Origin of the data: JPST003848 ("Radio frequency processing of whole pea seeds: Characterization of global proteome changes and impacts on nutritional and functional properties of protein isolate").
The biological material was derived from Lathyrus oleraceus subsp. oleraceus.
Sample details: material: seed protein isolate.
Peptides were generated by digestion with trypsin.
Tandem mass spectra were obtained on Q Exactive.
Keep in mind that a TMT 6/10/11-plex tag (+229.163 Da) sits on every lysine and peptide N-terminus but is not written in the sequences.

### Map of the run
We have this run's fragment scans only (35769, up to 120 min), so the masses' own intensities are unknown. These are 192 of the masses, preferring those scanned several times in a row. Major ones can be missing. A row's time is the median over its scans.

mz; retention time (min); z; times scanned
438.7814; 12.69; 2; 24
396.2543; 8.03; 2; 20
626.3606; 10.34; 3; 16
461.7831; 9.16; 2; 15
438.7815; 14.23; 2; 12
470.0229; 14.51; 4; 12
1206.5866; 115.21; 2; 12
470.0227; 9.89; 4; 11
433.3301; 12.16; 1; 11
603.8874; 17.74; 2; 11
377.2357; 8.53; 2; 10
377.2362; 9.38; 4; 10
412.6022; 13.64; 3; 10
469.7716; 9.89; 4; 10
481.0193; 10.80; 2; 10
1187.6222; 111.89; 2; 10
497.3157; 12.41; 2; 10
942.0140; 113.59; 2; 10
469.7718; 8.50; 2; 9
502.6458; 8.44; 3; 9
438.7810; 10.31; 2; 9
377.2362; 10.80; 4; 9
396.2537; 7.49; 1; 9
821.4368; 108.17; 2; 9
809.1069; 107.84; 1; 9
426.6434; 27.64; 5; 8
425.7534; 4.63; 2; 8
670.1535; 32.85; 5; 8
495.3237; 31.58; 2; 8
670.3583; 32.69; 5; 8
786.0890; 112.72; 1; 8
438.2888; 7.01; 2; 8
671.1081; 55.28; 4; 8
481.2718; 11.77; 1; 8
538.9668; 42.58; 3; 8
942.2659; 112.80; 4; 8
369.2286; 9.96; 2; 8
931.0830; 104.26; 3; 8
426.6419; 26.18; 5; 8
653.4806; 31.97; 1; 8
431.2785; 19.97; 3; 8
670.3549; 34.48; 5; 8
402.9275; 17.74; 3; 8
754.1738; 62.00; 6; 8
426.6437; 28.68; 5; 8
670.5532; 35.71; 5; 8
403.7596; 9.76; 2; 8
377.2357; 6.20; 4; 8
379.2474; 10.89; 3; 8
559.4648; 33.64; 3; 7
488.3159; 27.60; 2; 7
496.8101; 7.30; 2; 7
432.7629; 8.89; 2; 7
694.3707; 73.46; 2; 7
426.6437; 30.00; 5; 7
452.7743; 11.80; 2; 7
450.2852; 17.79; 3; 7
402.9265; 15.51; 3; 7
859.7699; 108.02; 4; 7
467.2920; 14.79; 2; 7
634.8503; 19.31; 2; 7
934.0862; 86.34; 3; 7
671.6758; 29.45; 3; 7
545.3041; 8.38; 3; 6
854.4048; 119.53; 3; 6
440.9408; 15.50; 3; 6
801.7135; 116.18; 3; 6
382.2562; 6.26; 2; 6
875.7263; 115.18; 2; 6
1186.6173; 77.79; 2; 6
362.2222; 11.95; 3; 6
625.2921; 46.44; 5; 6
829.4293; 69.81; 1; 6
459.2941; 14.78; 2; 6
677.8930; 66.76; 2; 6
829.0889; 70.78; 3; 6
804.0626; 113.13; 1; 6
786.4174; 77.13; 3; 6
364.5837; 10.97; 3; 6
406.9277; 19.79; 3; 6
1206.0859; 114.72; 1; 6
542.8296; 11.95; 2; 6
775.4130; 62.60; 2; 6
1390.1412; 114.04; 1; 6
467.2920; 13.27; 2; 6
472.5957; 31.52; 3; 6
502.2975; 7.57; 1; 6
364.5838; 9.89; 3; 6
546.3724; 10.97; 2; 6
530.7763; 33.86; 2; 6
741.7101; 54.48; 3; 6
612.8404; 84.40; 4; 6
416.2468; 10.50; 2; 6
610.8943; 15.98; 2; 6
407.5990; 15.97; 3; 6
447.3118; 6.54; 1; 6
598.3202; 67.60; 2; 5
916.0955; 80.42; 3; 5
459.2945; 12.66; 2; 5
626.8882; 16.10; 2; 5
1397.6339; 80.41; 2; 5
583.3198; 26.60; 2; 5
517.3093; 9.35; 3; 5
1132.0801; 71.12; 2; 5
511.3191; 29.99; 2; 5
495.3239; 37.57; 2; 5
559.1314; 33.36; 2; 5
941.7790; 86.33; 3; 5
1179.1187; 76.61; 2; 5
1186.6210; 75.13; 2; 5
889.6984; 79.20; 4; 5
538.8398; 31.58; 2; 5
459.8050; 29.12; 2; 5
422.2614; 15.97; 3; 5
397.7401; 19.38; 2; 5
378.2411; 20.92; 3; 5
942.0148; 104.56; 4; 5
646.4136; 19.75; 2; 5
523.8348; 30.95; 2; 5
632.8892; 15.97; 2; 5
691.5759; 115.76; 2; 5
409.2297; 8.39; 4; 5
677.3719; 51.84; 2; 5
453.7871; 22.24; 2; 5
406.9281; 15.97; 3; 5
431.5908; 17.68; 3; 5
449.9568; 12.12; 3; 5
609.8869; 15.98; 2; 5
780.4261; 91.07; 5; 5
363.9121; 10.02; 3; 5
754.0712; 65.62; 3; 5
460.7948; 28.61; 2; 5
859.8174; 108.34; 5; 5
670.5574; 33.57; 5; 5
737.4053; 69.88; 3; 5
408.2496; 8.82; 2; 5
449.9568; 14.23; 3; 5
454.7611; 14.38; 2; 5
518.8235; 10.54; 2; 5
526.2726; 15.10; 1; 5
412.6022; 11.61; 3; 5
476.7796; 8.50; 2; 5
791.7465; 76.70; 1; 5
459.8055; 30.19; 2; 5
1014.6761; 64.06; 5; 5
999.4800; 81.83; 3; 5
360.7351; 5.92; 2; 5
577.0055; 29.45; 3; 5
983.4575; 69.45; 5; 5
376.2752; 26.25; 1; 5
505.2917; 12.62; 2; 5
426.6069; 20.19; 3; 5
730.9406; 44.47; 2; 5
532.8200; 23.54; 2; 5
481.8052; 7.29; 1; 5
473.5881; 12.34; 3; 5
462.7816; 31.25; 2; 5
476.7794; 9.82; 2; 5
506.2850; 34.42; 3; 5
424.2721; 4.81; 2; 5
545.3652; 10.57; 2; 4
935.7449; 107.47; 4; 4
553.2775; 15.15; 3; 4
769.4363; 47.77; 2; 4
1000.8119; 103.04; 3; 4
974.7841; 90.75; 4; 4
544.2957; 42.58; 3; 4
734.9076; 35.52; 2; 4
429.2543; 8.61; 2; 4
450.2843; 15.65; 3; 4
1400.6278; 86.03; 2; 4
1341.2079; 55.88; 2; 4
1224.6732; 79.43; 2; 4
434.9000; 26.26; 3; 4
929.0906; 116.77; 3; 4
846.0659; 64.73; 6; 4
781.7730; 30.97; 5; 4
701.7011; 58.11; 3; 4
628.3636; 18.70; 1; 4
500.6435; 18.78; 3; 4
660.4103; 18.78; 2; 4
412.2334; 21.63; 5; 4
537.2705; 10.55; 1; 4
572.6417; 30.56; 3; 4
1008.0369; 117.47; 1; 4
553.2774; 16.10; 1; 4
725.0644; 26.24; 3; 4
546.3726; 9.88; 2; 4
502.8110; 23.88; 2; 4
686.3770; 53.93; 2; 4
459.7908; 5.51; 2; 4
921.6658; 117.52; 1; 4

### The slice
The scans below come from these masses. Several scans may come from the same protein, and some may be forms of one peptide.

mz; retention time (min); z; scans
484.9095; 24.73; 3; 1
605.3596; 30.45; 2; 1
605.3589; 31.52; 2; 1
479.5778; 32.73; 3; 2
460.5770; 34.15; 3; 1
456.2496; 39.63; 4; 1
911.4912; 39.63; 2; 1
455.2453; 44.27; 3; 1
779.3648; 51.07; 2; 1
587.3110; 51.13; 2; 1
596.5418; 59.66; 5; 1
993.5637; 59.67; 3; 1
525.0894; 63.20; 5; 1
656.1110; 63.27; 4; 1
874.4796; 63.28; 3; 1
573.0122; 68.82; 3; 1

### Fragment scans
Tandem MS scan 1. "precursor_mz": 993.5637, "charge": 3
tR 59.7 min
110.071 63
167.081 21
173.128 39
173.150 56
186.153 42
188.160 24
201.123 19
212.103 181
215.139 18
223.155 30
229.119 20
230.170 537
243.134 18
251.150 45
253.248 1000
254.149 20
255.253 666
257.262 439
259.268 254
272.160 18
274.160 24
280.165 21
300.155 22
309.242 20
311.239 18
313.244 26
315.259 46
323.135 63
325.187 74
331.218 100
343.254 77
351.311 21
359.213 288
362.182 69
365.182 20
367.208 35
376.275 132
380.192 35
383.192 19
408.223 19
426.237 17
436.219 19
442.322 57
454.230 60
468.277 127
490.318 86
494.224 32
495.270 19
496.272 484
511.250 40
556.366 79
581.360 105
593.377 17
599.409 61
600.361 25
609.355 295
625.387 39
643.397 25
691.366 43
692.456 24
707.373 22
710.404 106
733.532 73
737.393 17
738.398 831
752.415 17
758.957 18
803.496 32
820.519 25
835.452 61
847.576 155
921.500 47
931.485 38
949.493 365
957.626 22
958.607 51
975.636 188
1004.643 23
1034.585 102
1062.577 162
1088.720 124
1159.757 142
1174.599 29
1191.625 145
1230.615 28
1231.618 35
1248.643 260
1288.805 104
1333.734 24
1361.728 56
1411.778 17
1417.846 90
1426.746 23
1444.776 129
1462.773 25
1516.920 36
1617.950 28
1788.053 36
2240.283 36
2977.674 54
Best match: EHLEPNLEGLTVEEAIQNKK
Confidence in the match: 99%
Source protein: Seed linoleate 9S-lipoxygenase-3 (LOX1.3, P09918)
Assignments: b4 738.398; intact tag 230.170; b2 496.272; b6 949.493; b3 609.355; b1 359.213; b9 1248.643; y4 975.636; int(PN) 212.103; b7 1062.577; y3 847.576; b8 1191.625; y6 1159.757; y1 376.275; a2 468.277; y5 1088.720; a4 710.404; a3 581.360; y7 1288.805; a7 1034.585; a1 331.218; y8 1417.846; int(PNL) 325.187; y2 733.532; int(HLE-H2O) 362.182; imm(H) 110.071; b5 835.452; int(LEPN) 454.230; b10 1361.728; y4-NH3 958.607; a6 921.500; int(HL) 251.150; int(PNLEG) 511.250; int(TV-CO) 173.128; b6-H2O 931.485; y9 1516.920; y12 1788.053; int(HLE) 380.192; b9-NH3 1231.618; int(HL-CO) 223.155; b8-NH3 1174.599; y10 1617.950; b11 1462.773; a10 1333.734; int(LEG) 300.155; y4-H2O 957.626; int(VE) 229.119; int(GLT-H2O) 254.149; int(TV) 201.123; y9^2+ 758.957; int(LT) 215.139; int(LE) 243.134; int(GLT) 272.160

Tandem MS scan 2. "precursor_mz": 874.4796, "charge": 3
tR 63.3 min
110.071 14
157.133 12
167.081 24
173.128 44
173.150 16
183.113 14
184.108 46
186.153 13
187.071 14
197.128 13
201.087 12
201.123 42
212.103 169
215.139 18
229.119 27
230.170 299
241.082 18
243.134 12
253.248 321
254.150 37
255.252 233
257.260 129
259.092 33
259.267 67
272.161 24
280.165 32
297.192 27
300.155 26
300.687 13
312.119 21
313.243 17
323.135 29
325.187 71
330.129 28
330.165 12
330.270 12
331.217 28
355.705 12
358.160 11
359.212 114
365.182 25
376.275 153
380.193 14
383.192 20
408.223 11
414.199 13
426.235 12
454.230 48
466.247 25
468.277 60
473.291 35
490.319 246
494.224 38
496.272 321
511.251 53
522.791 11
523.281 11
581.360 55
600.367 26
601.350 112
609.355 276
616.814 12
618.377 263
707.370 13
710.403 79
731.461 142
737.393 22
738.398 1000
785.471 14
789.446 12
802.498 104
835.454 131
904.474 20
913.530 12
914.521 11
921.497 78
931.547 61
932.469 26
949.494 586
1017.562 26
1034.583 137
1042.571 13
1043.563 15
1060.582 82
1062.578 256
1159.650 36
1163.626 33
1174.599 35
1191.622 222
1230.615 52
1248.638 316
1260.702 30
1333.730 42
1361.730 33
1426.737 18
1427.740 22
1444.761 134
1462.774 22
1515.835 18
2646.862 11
Against scan 1, the neutral mass is about 357.25 Da lighter. Recurring here: that scan's b5, b6, b7, b8, b9, b10, b11 and y1. Shifted by that mass: that scan's y3 to 490.319 (y2 here), y4 to 618.377 (y3 here), y5 to 731.461 (y4 here), y6 to 802.498 (y5 here), y7 to 931.547 (y6 here).
Best match: EHLEPNLEGLTVEEAIQNK
Confidence in the match: 99%
Source protein: Seed linoleate 9S-lipoxygenase-3 (LOX1.3, P09918)
Assignments: b4 738.398; b6 949.494; b2 496.272; b9 1248.638; intact tag 230.170; b3 609.355; y3 618.377; b7 1062.578; y2 490.319; b8 1191.622; int(PN) 212.103; y1 376.275; y4 731.461; a7 1034.583; b11-H2O 1444.761; b5 835.454; b1 359.212; y3-NH3 601.350; y5 802.498; y7 1060.582; a4 710.403; a6 921.497; int(PNL) 325.187; y6 931.547; a2 468.277; a3 581.360; int(PNLEG) 511.251; int(LEPN) 454.230; int(PN-CO) 184.108; int(TV-CO) 173.128; int(TV) 201.123; a10 1333.730; int(GLT-H2O) 254.150; y8 1159.650; b8-NH3 1174.599; y2-NH3 473.291; int(EE) 259.092; a8 1163.626; b10 1361.730; y9 1260.702; int(EEA) 330.129; a1 331.217; int(VE) 229.119; y3-H2O 600.367; int(LEG) 300.155; b6-NH3 932.469; b6-H2O^2+ 466.247; int(GLT) 272.161; b11 1462.774; int(EEA-H2O) 312.119; int(EE-H2O) 241.082; int(LT) 215.139; y7-NH3 1043.563; y5-NH3 785.471; int(EG) 187.071; int(TV-H2O) 183.113; int(HLE) 380.193; imm(H) 110.071; int(LT-H2O) 197.128; y7-H2O 1042.571; int(NLEG) 414.199; int(LE) 243.134; int(EA) 201.087; int(TVE) 330.165; y6-H2O 913.530; b7-H2O^2+ 522.791; int(VEE) 358.160; y6-NH3 914.521; b7-NH3^2+ 523.281

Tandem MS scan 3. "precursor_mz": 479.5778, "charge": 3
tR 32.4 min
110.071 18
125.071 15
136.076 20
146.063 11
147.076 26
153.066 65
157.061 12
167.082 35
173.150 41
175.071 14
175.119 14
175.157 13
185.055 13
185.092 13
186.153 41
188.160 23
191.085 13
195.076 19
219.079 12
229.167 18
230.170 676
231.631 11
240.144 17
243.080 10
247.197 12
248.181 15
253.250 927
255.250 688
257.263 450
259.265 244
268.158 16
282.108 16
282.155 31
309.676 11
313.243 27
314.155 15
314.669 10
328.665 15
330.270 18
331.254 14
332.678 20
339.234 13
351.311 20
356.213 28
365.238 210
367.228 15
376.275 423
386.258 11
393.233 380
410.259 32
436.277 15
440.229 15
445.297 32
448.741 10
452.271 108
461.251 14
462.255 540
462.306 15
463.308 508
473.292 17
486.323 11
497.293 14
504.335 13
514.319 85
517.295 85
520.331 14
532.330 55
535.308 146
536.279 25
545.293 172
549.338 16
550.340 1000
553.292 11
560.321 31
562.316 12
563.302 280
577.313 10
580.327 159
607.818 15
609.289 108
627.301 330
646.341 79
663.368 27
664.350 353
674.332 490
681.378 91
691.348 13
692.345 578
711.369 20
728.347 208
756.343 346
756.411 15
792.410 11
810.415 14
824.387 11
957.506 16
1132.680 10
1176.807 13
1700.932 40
Best match: YSM(+15.99)EMSSK
Confidence in the match: 99%
Source protein: Seed linoleate 9S-lipoxygenase-3 (LOX1.3, P09918)
Assignments: y3 550.340; intact tag 230.170; b4-CH4SO 692.345; b2-H2O 462.255; y2 463.308; y1 376.275; b1 393.233; y4-NH3 664.350; b4 756.343; b3 627.301; b3-CH4SO 563.302; a1 365.238; a4 728.347; b3-H2O 609.289; a2 452.271; y4 681.378; y3-H2O 532.330; y2-H2O 445.297; y4-H2O 663.368; int(SS-CO) 147.076; imm(Y) 136.076; y4-NH3^2+ 332.678; y5 810.415; int(SS) 175.071; int(MS-CO) 191.085; int(MS) 219.079; int(SS-H2O) 157.061; y5-H2O 792.410

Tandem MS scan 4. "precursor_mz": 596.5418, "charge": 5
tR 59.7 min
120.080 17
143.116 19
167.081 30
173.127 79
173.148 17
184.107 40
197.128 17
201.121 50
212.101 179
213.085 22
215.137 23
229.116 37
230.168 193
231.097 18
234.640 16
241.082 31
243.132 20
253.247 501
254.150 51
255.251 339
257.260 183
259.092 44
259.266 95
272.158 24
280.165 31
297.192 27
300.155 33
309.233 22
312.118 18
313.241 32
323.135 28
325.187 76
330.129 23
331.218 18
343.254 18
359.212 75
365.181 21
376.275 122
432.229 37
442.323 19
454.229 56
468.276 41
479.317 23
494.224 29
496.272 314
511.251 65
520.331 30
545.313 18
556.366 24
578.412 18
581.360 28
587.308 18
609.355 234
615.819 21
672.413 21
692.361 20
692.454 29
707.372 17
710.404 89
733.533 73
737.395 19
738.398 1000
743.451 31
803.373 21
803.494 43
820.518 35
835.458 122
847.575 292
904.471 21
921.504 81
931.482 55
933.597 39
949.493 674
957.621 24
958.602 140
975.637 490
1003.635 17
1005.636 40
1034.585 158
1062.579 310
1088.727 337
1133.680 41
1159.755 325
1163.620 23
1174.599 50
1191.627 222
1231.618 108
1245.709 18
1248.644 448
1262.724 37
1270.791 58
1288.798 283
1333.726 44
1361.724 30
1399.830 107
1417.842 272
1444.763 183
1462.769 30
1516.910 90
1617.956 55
The same neutral mass as scan 1, at another charge and at about the same time. Recurring here: that scan's y3, y4, y5, y6, y7, y8, y9 and y10.
Best match: EHLEPNLEGLTVEEAIQNKK
Confidence in the match: 99%
Source protein: Seed linoleate 9S-lipoxygenase-3 (LOX1.3, P09918)
Assignments: b4 738.398; b6 949.493; y4 975.637; b9 1248.644; y5 1088.727; y6 1159.755; b2 496.272; b7 1062.579; y3 847.575; y7 1288.798; y8 1417.842; b3 609.355; b8 1191.627; intact tag 230.168; b11-H2O 1444.763; int(PN) 212.101; a7 1034.585; y4-NH3 958.602; y1 376.275; b5 835.458; b9-NH3 1231.618; y8-H2O 1399.830; y9 1516.910; a4 710.404; a6 921.504; int(TV-CO) 173.127; int(PNL) 325.187; b1 359.212; y2 733.533; int(PNLEG) 511.251; y7-H2O 1270.791; int(LEPN) 454.229; y10 1617.956; b6-H2O 931.482; int(GLT-H2O) 254.150; int(TV) 201.121; b8-NH3 1174.599; int(EE) 259.092; a10 1333.726; a2 468.276; int(PN-CO) 184.107; int(VE) 229.116; int(LEG) 300.155; int(EE-H2O) 241.082; b11 1462.769; b10 1361.724; a3 581.360; y4-H2O 957.621; int(GLT) 272.158; a8 1163.620; int(LT) 215.137; int(EEA) 330.129; b9-H2O^2+ 615.819; int(LE) 243.132; int(EEA-H2O) 312.118; a1 331.218; b8-H2O^2+ 587.308; int(EE-CO) 231.097; int(LT-H2O) 197.128

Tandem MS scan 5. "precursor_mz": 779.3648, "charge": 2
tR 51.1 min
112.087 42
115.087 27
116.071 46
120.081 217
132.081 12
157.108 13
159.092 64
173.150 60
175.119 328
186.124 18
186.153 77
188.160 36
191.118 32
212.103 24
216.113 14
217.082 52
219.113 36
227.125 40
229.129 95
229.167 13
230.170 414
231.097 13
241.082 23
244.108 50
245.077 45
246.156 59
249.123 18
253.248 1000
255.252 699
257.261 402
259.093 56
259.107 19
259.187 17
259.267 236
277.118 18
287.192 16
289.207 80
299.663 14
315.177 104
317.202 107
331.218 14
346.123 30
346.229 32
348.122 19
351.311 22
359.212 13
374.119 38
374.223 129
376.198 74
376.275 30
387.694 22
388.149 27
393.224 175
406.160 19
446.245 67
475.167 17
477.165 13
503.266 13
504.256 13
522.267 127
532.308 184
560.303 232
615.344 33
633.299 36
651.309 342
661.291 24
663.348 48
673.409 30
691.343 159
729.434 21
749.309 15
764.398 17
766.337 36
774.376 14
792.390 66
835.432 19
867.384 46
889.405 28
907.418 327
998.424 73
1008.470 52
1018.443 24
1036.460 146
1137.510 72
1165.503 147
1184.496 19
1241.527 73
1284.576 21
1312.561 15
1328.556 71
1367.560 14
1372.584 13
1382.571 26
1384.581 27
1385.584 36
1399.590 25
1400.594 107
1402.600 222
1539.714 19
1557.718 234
Best match: SGWMTDEEFAR
Confidence in the match: 99%
Source protein: Seed linoleate 9S-lipoxygenase-3 (LOX1.3, P09918)
Assignments: intact tag 230.170; y5 651.309; y1 175.119; b6 907.418; precursor 1557.718; b3 560.303; imm(F) 120.081; a3 532.308; y3 393.224; b4 691.343; b8 1165.503; b7 1036.460; b2 374.223; y4 522.267; b1 317.202; y2-NH3 229.129; a1 289.207; y3-NH3 376.198; y8 998.424; y10 1241.527; a8 1137.510; b5 792.390; imm(W) 159.092; y2 246.156; int(EE) 259.093; a7 1008.470; int(TD) 217.082; int(GW) 244.108; a4 663.348; y7 867.384; int(DE) 245.077; imm(R-NH3) 112.087; int(DEE) 374.119; y5-H2O 633.299; int(FA) 219.113; y6 766.337; int(FA-CO) 191.118; a2 346.229; int(TDE) 346.123; b6-H2O 889.405; int(EEF-H2O) 388.149; b7-H2O 1018.443; int(EE-H2O) 241.082; a9 1284.576; y9 1184.496; int(EF-H2O) 259.107; int(MTD) 348.122; int(EEF) 406.160; int(EF) 277.118; int(EF-CO) 249.123; int(TDEE) 475.167; a5 764.398; y6-NH3 749.309; b9 1312.561; b5-H2O 774.376; int(GW-CO) 216.113; int(EE-CO) 231.097; int(MTDE) 477.165; y4-H2O 504.256; y1-H2O 157.108

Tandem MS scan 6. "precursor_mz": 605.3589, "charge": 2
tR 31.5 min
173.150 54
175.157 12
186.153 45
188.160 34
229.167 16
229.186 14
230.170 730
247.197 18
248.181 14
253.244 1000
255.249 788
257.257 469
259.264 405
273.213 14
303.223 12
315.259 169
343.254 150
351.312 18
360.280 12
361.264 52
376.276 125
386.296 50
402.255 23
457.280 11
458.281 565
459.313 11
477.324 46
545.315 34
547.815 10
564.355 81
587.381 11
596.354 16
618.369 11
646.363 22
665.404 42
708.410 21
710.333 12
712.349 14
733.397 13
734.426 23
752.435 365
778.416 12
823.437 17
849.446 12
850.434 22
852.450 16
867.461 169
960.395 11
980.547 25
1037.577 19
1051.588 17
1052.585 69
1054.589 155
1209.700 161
Best match: IN(+0.98)STSTK
Confidence in the match: 99%
Source protein: Seed linoleate 9S-lipoxygenase-3 (LOX1.3, P09918)
Assignments: intact tag 230.170; b2 458.281; y5 752.435; a1 315.259; y6 867.461; b1 343.254; y1 376.276; y3 564.355; y2 477.324; y4 665.404; b3 545.315; y5-H2O 734.426; y6-NH3 850.434; b4 646.363; precursor-H2O^2+ 596.354; b5 733.397; y6-H2O 849.446; y2-H2O 459.313; a4 618.369

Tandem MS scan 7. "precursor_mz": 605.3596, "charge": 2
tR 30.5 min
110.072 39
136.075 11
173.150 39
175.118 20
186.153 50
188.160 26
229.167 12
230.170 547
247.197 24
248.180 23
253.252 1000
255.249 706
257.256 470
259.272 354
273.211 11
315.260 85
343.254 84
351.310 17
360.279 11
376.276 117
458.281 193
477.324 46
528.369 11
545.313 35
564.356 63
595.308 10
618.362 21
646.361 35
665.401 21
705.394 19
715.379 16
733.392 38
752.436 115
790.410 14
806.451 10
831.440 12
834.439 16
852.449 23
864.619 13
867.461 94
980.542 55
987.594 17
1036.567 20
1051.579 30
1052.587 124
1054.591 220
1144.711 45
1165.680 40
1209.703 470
The same precursor as scan 6. Recurring here: that scan's b4, b5, y1, y2, y3, y4, y5 and y6.
Best match: IN(+0.98)STSTK
Confidence in the match: 99%
Source protein: Seed linoleate 9S-lipoxygenase-3 (LOX1.3, P09918)
Assignments: intact tag 230.170; precursor 1209.703; b2 458.281; y1 376.276; y5 752.436; y6 867.461; a1 315.260; b1 343.254; y3 564.356; y2 477.324; b5 733.392; b3 545.313; b4 646.361; a4 618.362; y4 665.401; a5 705.394; b5-H2O 715.379; b6 834.439; a6 806.451

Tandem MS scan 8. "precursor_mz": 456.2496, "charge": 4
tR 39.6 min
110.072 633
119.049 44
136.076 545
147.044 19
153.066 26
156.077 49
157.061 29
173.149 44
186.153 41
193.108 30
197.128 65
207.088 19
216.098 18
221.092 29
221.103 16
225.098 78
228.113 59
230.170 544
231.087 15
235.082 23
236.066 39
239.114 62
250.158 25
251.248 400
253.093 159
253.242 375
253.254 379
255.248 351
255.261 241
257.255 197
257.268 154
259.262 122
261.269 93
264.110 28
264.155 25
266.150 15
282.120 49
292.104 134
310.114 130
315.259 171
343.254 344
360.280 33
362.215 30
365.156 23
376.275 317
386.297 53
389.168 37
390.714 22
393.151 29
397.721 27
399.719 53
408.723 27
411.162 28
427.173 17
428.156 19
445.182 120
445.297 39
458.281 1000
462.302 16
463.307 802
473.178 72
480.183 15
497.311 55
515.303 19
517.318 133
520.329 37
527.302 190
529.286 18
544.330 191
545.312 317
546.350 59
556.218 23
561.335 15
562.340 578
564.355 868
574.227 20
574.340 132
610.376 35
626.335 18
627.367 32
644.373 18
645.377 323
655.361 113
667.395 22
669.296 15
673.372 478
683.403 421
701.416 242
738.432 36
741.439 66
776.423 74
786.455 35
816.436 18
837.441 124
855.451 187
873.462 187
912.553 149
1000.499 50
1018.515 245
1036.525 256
Best match: LDSQIYGDHTSK
Confidence in the match: 99%
Source protein: Seed linoleate 9S-lipoxygenase-3 (LOX1.3, P09918)
Assignments: b2 458.281; y3 564.355; y2 463.307; imm(H) 110.072; imm(Y) 136.076; intact tag 230.170; b4 673.372; y4-H2O 683.403; b1 343.254; a4 645.377; b3 545.312; y1 376.275; y7 1036.525; y7-H2O 1018.515; y4 701.416; b3-H2O 527.302; y6 873.462; y6-H2O 855.451; a1 315.259; int(DH) 253.093; a3 517.318; int(GDH) 310.114; b4-H2O 655.361; int(DH-CO) 225.098; int(YGDH) 473.178; int(HT) 239.114; y3-H2O 546.350; y5-H2O^2+ 399.719; y2-H2O 445.297; b5 786.455; int(YG) 221.092; int(GDHT) 411.162; y5^2+ 408.723; y5 816.436; int(SQ) 216.098; int(HT-H2O) 221.103

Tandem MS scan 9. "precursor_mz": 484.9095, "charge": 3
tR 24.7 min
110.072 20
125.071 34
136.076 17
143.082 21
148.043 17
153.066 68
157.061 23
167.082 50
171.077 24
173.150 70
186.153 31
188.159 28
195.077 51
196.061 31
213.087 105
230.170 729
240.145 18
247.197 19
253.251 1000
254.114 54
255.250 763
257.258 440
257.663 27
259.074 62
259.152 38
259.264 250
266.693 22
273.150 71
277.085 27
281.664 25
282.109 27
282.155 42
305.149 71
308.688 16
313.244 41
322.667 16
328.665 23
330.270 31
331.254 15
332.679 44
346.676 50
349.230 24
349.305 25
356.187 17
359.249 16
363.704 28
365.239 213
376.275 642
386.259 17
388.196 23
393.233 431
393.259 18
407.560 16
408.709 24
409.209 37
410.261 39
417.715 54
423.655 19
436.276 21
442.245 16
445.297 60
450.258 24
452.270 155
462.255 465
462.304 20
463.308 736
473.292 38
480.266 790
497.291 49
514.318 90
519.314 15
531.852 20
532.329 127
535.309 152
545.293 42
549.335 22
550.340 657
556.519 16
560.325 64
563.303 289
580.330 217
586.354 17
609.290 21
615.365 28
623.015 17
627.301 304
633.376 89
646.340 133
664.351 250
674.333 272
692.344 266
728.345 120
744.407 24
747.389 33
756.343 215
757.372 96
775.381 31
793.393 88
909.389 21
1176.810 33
Compared with scan 3, the neutral mass is about 16.00 Da heavier. The peaks in common include scan 3's b1, b3, b4, y1, y2 and y3.
Best match: YSM(+15.99)EM(+15.99)SSK
Confidence in the match: 99%
Source protein: Seed linoleate 9S-lipoxygenase-3 (LOX1.3, P09918)
Assignments: b2 480.266; y2 463.308; intact tag 230.170; y3 550.340; y1 376.275; b2-H2O 462.255; b1 393.233; b3 627.301; b3-CH4SO 563.303; b4-CH4SO 692.344; b4 756.343; a1 365.239; a2 452.270; y3-H2O 532.329; a4 728.345; y4-CH4SO 633.376; y2-H2O 445.297; b3-H2O 609.290; imm(Y) 136.076; y1-NH3 359.249

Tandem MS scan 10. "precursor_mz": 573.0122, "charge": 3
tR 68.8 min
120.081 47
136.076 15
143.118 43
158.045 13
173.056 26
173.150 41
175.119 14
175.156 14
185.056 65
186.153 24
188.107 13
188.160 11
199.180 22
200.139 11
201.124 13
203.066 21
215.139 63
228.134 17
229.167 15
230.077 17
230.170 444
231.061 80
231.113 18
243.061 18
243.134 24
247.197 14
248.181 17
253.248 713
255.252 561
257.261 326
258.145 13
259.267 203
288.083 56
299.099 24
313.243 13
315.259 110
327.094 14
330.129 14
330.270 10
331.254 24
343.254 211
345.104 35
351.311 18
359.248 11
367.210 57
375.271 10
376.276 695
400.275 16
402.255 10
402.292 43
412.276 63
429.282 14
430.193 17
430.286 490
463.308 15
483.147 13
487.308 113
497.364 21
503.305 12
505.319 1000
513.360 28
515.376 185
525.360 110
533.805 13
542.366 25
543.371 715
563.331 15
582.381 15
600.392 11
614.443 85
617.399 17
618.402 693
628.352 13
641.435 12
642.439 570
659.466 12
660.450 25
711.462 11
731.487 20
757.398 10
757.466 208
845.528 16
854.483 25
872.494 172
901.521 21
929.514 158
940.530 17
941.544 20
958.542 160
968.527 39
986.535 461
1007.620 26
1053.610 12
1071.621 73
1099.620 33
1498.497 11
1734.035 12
Best match: LSLVN(+0.98)DGGIIEK
Confidence in the match: 99%
Source protein: Seed linoleate 9S-lipoxygenase-3 (LOX1.3, P09918)
Assignments: y2 505.319; b3 543.371; y1 376.276; y3 618.402; b4 642.439; b2 430.286; b8 986.535; intact tag 230.170; b1 343.254; b5 757.466; a3 515.376; b6 872.494; a8 958.542; b7 929.514; y2-H2O 487.308; a1 315.259; b3-H2O 525.360; a4 614.443; int(N(+0.98)D) 231.061; a9 1071.621; b2-H2O 412.276; int(IE-CO) 215.139; int(N(+0.98)DG) 288.083; a2 402.292; b8-H2O 968.527; int(N(+0.98)DGG) 345.104; b9 1099.620; int(DG) 173.056; b6-H2O 854.483; int(IE) 243.134; int(N(+0.98)D-CO) 203.066; a7 901.521; y4 731.487; int(DGG) 230.077; int(GGI) 228.134; y6 845.528; int(VN(+0.98)D) 330.129; int(SL) 201.124; y3-H2O 600.392; y1-NH3 359.248

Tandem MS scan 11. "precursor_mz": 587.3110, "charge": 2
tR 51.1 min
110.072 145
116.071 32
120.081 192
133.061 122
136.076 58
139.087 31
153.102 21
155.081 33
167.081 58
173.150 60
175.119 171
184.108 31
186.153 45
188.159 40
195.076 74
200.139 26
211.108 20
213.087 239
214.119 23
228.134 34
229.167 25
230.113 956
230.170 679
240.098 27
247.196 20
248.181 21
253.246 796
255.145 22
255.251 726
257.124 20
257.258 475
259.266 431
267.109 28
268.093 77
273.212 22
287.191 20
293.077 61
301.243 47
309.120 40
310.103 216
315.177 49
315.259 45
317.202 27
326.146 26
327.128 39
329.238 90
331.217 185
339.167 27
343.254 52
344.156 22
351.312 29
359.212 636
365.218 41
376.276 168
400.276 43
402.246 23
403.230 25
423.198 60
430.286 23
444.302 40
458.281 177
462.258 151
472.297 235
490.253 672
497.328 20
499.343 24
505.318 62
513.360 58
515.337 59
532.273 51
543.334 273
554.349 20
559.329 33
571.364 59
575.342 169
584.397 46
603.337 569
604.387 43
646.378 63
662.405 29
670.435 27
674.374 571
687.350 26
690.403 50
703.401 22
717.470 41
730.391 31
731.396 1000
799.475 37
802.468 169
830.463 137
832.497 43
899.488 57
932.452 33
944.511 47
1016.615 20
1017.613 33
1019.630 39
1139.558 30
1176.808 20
Best match: EMLAGVNPN
Confidence in the match: 95%
Lower-ranked matches: EMIAGVNPN (5%)
These differ only by I and L, which have the same mass.
Source protein: Seed linoleate 9S-lipoxygenase-3 (LOX1.3, P09918)
Assignments, taking the likeliest candidate: b5 731.396; y2 230.113; intact tag 230.170; b2 490.253; b1 359.212; b4 674.374; b3 603.337; y2-NH3 213.087; a1 331.217; a3 575.342; a6 802.468; a2 462.258; b6 830.463; y1 133.061; a4 646.378; b7 944.511; y3-NH3 327.128; int(AGV) 228.134; y3-H2O 326.146; int(VN) 214.119; a5 703.401; y3 344.156

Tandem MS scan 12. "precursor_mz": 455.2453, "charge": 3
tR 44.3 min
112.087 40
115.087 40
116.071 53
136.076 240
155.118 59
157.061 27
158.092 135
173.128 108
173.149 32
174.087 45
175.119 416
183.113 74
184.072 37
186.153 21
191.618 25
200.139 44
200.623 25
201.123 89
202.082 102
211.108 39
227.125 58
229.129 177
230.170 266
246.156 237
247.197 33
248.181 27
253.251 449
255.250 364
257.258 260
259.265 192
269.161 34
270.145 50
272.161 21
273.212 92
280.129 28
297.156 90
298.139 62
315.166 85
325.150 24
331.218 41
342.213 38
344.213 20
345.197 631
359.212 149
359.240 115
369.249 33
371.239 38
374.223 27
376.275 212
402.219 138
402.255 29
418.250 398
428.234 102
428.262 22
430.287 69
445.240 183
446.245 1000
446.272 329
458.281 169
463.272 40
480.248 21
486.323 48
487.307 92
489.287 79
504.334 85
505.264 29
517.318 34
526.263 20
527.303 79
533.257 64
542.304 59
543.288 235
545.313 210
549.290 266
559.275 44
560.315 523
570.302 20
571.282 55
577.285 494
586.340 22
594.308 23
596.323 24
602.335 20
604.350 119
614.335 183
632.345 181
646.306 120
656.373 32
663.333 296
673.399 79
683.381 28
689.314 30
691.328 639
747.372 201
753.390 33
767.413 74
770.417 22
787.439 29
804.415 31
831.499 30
Best match: DTMNINSLAR
Confidence in the match: 99%
Source protein: Seed linoleate 9S-lipoxygenase-3 (LOX1.3, P09918)
Assignments: b2 446.245; b4 691.328; b1 345.197; y5 560.315; b3 577.285; y1 175.119; a2 418.250; y4 446.272; a4 663.333; intact tag 230.170; a3 549.290; y2 246.156; y5-NH3 543.288; y2-NH3 229.129; y1-NH3 158.092; y3 359.240; int(SL-CO) 173.128; int(NS) 202.082; b2-H2O 428.234; int(INS-H2O) 297.156; int(SL) 201.123; int(INS) 315.166; y6 673.399; int(SL-H2O) 183.113; y5-H2O 542.304; int(NS-CO) 174.087; b3-H2O 559.275; imm(R-NH3) 112.087; y3-NH3 342.213; int(NS-H2O) 184.072; y6-NH3 656.373; b5 804.415; y7 787.439; y7-NH3 770.417; y4-H2O 428.262; int(SLA) 272.161

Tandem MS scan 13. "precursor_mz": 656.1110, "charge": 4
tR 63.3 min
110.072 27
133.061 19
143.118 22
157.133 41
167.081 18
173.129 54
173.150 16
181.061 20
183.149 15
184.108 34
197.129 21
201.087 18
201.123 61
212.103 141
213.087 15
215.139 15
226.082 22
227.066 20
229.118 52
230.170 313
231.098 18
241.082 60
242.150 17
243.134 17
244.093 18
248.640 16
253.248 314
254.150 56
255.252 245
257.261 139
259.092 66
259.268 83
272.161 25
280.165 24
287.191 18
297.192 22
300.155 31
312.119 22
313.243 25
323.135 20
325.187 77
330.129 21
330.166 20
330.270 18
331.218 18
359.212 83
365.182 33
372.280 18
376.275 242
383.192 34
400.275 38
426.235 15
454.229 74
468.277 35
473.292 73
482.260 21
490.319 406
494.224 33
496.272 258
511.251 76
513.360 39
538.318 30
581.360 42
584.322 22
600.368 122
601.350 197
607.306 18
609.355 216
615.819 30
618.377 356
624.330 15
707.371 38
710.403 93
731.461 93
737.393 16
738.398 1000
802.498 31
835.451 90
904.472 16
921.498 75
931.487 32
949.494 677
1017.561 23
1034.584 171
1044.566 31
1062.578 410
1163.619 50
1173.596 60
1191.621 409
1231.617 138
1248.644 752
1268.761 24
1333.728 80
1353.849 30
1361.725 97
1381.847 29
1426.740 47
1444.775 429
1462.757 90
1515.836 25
The same neutral mass as scan 2, at another charge and at about the same time. The peaks in common include that scan's b8, b9, b10, y1, y2, y3, y4 and y5.
Best match: EHLEPNLEGLTVEEAIQNK
Confidence in the match: 99%
Source protein: Seed linoleate 9S-lipoxygenase-3 (LOX1.3, P09918)
Assignments: b4 738.398; b9 1248.644; b6 949.494; b11-H2O 1444.775; b7 1062.578; b8 1191.621; y2 490.319; y3 618.377; intact tag 230.170; b2 496.272; y1 376.275; b3 609.355; y3-NH3 601.350; a7 1034.584; int(PN) 212.103; b9-NH3 1231.617; y3-H2O 600.368; b10 1361.725; y4 731.461; a4 710.403; b5 835.451; b1 359.212; a10 1333.728; int(PNL) 325.187; int(PNLEG) 511.251; a6 921.498; int(LEPN) 454.229; y2-NH3 473.292; int(EE) 259.092; int(TV) 201.123; int(EE-H2O) 241.082; int(GLT-H2O) 254.150; int(TV-CO) 173.129; int(VE) 229.118; a8 1163.619; a3 581.360; a2 468.277; int(PN-CO) 184.108; b6-H2O 931.487; y5 802.498; b7-H2O 1044.566; int(LEG) 300.155; b9-H2O^2+ 615.819; imm(H) 110.072; int(GLT) 272.161; int(EEA-H2O) 312.119; int(EEA) 330.129; int(LT-H2O) 197.129; int(TVE) 330.166; int(EA) 201.087; a1 331.218; int(EE-CO) 231.098; int(LE) 243.134; int(IQ) 242.150; b2^2+ 248.640; int(LT) 215.139

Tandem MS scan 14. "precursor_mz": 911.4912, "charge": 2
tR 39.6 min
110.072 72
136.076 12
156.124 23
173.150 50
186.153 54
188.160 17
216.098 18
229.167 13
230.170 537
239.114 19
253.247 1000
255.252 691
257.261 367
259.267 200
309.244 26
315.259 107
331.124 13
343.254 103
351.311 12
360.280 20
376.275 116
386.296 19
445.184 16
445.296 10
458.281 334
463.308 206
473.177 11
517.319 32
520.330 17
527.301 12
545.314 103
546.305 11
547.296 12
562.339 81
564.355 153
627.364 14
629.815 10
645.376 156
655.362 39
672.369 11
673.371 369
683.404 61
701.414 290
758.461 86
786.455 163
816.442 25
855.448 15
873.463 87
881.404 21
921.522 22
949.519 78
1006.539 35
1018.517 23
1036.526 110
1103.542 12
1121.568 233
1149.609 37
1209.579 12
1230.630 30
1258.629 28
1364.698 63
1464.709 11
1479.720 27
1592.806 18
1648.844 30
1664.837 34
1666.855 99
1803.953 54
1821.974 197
The same neutral mass as scan 8, at another charge and at about the same time. The peaks in common include scan 8's b5, y1, y2, y3, y4, y5, y6 and y7.
Best match: LDSQIYGDHTSK
Confidence in the match: 99%
Source protein: Seed linoleate 9S-lipoxygenase-3 (LOX1.3, P09918)
Assignments: intact tag 230.170; b4 673.371; b2 458.281; y4 701.414; b8 1121.568; y2 463.308; precursor 1821.974; b5 786.455; a4 645.376; y3 564.355; y1 376.275; y7 1036.526; a1 315.259; b1 343.254; b3 545.314; y6 873.463; a5 758.461; b6 949.519; imm(H) 110.072; y10 1364.698; y4-H2O 683.404; b4-H2O 655.362; y8 1149.609; b7 1006.539; a3 517.319; a9 1230.630; b9 1258.629; y11 1479.720; y5 816.442; y7-H2O 1018.517; a6 921.522; int(HT) 239.114; int(SQ) 216.098; y6-H2O 855.448; int(DSQ) 331.124; imm(Y) 136.076; b3-H2O 527.301; int(YGDH) 473.177; y2-H2O 445.296; b9^2+ 629.815

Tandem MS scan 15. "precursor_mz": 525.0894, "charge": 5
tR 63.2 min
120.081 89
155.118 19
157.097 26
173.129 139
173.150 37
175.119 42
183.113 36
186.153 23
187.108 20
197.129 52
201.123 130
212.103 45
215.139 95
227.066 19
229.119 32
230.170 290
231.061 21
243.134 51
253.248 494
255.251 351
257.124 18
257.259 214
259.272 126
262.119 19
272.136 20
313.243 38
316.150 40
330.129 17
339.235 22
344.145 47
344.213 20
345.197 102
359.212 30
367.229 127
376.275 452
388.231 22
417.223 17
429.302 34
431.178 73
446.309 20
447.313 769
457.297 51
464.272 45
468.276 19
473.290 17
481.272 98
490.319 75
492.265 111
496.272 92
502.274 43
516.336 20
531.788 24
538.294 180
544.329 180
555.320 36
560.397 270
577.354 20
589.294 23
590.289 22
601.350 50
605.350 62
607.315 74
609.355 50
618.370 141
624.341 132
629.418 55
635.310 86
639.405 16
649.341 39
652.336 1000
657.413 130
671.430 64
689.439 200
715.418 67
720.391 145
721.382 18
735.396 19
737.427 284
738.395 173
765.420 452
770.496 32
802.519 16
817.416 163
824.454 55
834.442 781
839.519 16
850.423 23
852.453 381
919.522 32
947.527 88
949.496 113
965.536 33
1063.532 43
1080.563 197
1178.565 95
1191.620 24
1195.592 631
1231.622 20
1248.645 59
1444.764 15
Same neutral mass as scan 13, at another charge and at about the same time. Recurring here: that scan's b3, b4, b6, b8, b9, y1, y2 and y3.
Best match: EHLEPNLEGLTVEEAIQNK
Confidence in the match: 90%
Source protein: Seed linoleate 9S-lipoxygenase-3 (LOX1.3, P09918)
Assignments: y1 376.275; intact tag 230.170; b4 738.395; b4-H2O 720.391; y3 618.370; b6 949.496; b2 496.272; y2 490.319; b9 1248.645; b3 609.355; y3-NH3 601.350; b1 359.212; b7^2+ 531.788; b8 1191.620; b9-NH3 1231.622; a2 468.276; y2-NH3 473.290; b11-H2O 1444.764
Looks chimeric with: HNGNISLDDVIEIAK, 4+, precursor 524.80. Ions: y2 447.313; b2 481.272; b3 538.294; y3 560.397; b4 652.336; y4 689.439; b5 765.420; y5 802.519; b6 852.453; b7 965.536; b8 1080.563; b9 1195.592

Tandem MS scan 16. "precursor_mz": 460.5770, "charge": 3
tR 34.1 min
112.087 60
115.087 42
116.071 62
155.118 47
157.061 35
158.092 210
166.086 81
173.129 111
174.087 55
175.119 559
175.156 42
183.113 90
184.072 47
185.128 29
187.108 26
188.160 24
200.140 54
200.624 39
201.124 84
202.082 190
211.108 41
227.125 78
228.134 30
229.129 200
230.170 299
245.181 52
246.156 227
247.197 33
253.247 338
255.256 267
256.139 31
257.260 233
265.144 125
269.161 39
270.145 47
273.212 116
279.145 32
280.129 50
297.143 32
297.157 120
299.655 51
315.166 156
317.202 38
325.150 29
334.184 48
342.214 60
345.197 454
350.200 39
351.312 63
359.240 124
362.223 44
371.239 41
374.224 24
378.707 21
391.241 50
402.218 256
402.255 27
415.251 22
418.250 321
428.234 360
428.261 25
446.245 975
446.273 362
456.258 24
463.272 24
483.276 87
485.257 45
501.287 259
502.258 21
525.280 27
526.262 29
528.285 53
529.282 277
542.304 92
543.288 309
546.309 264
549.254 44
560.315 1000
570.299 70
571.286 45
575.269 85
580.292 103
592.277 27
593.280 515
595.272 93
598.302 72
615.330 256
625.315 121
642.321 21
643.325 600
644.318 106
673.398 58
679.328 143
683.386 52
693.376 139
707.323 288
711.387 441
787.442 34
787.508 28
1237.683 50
Against scan 12, this peptide measures about 16.00 Da heavier. Recurring here: that scan's b2, y1, y2, y3, y4, y5, y6 and y7. Shifted by that mass: that scan's b3 to 593.280, b4 to 707.323.
Best match: DTM(+15.99)NINSLAR
Confidence in the match: 99%
Source protein: Seed linoleate 9S-lipoxygenase-3 (LOX1.3, P09918)
Assignments: y5 560.315; b2 446.245; b4-CH4SO 643.325; y1 175.119; b3 593.280; b1 345.197; y4 446.273; b2-H2O 428.234; a2 418.250; y5-NH3 543.288; intact tag 230.170; b4 707.323; b3-CH4SO 529.282; y2 246.156; y1-NH3 158.092; y2-NH3 229.129; int(NS) 202.082; int(INS) 315.166; a4 679.328; y3 359.240; int(INS-H2O) 297.157; int(SL-CO) 173.129; y5-H2O 542.304; int(SL-H2O) 183.113; b3-H2O 575.269; int(SL) 201.124; imm(R-NH3) 112.087; y3-NH3 342.214; y6 673.398; int(NS-CO) 174.087; int(NI-CO) 200.140; int(NS-H2O) 184.072; a1 317.202; y7 787.442; int(NI) 228.134; int(LA) 185.128; y4-H2O 428.261

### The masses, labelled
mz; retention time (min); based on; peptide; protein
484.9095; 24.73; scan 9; YSM(+15.99)EM(+15.99)SSK; LOX1.3
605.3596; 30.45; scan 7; IN(+0.98)STSTK; LOX1.3
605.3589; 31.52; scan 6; IN(+0.98)STSTK; LOX1.3
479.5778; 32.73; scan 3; YSM(+15.99)EMSSK; LOX1.3
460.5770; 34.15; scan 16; DTM(+15.99)NINSLAR; LOX1.3
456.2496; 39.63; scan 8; LDSQIYGDHTSK; LOX1.3
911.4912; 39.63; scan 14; LDSQIYGDHTSK; LOX1.3
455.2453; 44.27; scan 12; DTMNINSLAR; LOX1.3
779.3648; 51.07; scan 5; SGWMTDEEFAR; LOX1.3
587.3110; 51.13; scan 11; EMLAGVNPN; LOX1.3
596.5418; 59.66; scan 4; EHLEPNLEGLTVEEAIQNKK; LOX1.3
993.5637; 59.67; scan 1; EHLEPNLEGLTVEEAIQNKK; LOX1.3
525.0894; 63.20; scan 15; EHLEPNLEGLTVEEAIQNK; LOX1.3
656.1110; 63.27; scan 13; EHLEPNLEGLTVEEAIQNK; LOX1.3
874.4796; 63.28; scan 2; EHLEPNLEGLTVEEAIQNK; LOX1.3
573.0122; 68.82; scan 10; LSLVN(+0.98)DGGIIEK; LOX1.3

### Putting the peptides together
- Scans 1, 2, 3, 4, 5, 6, 7, 8, 9, 10, 11, 12, 13, 14, 15 and 16: 9 peptides of Seed linoleate 9S-lipoxygenase-3 (LOX1.3, P09918). These scans cover residues 360-379, 393-404, 408-427, 444-450, 557-578 and 585-592 of its 861 residues.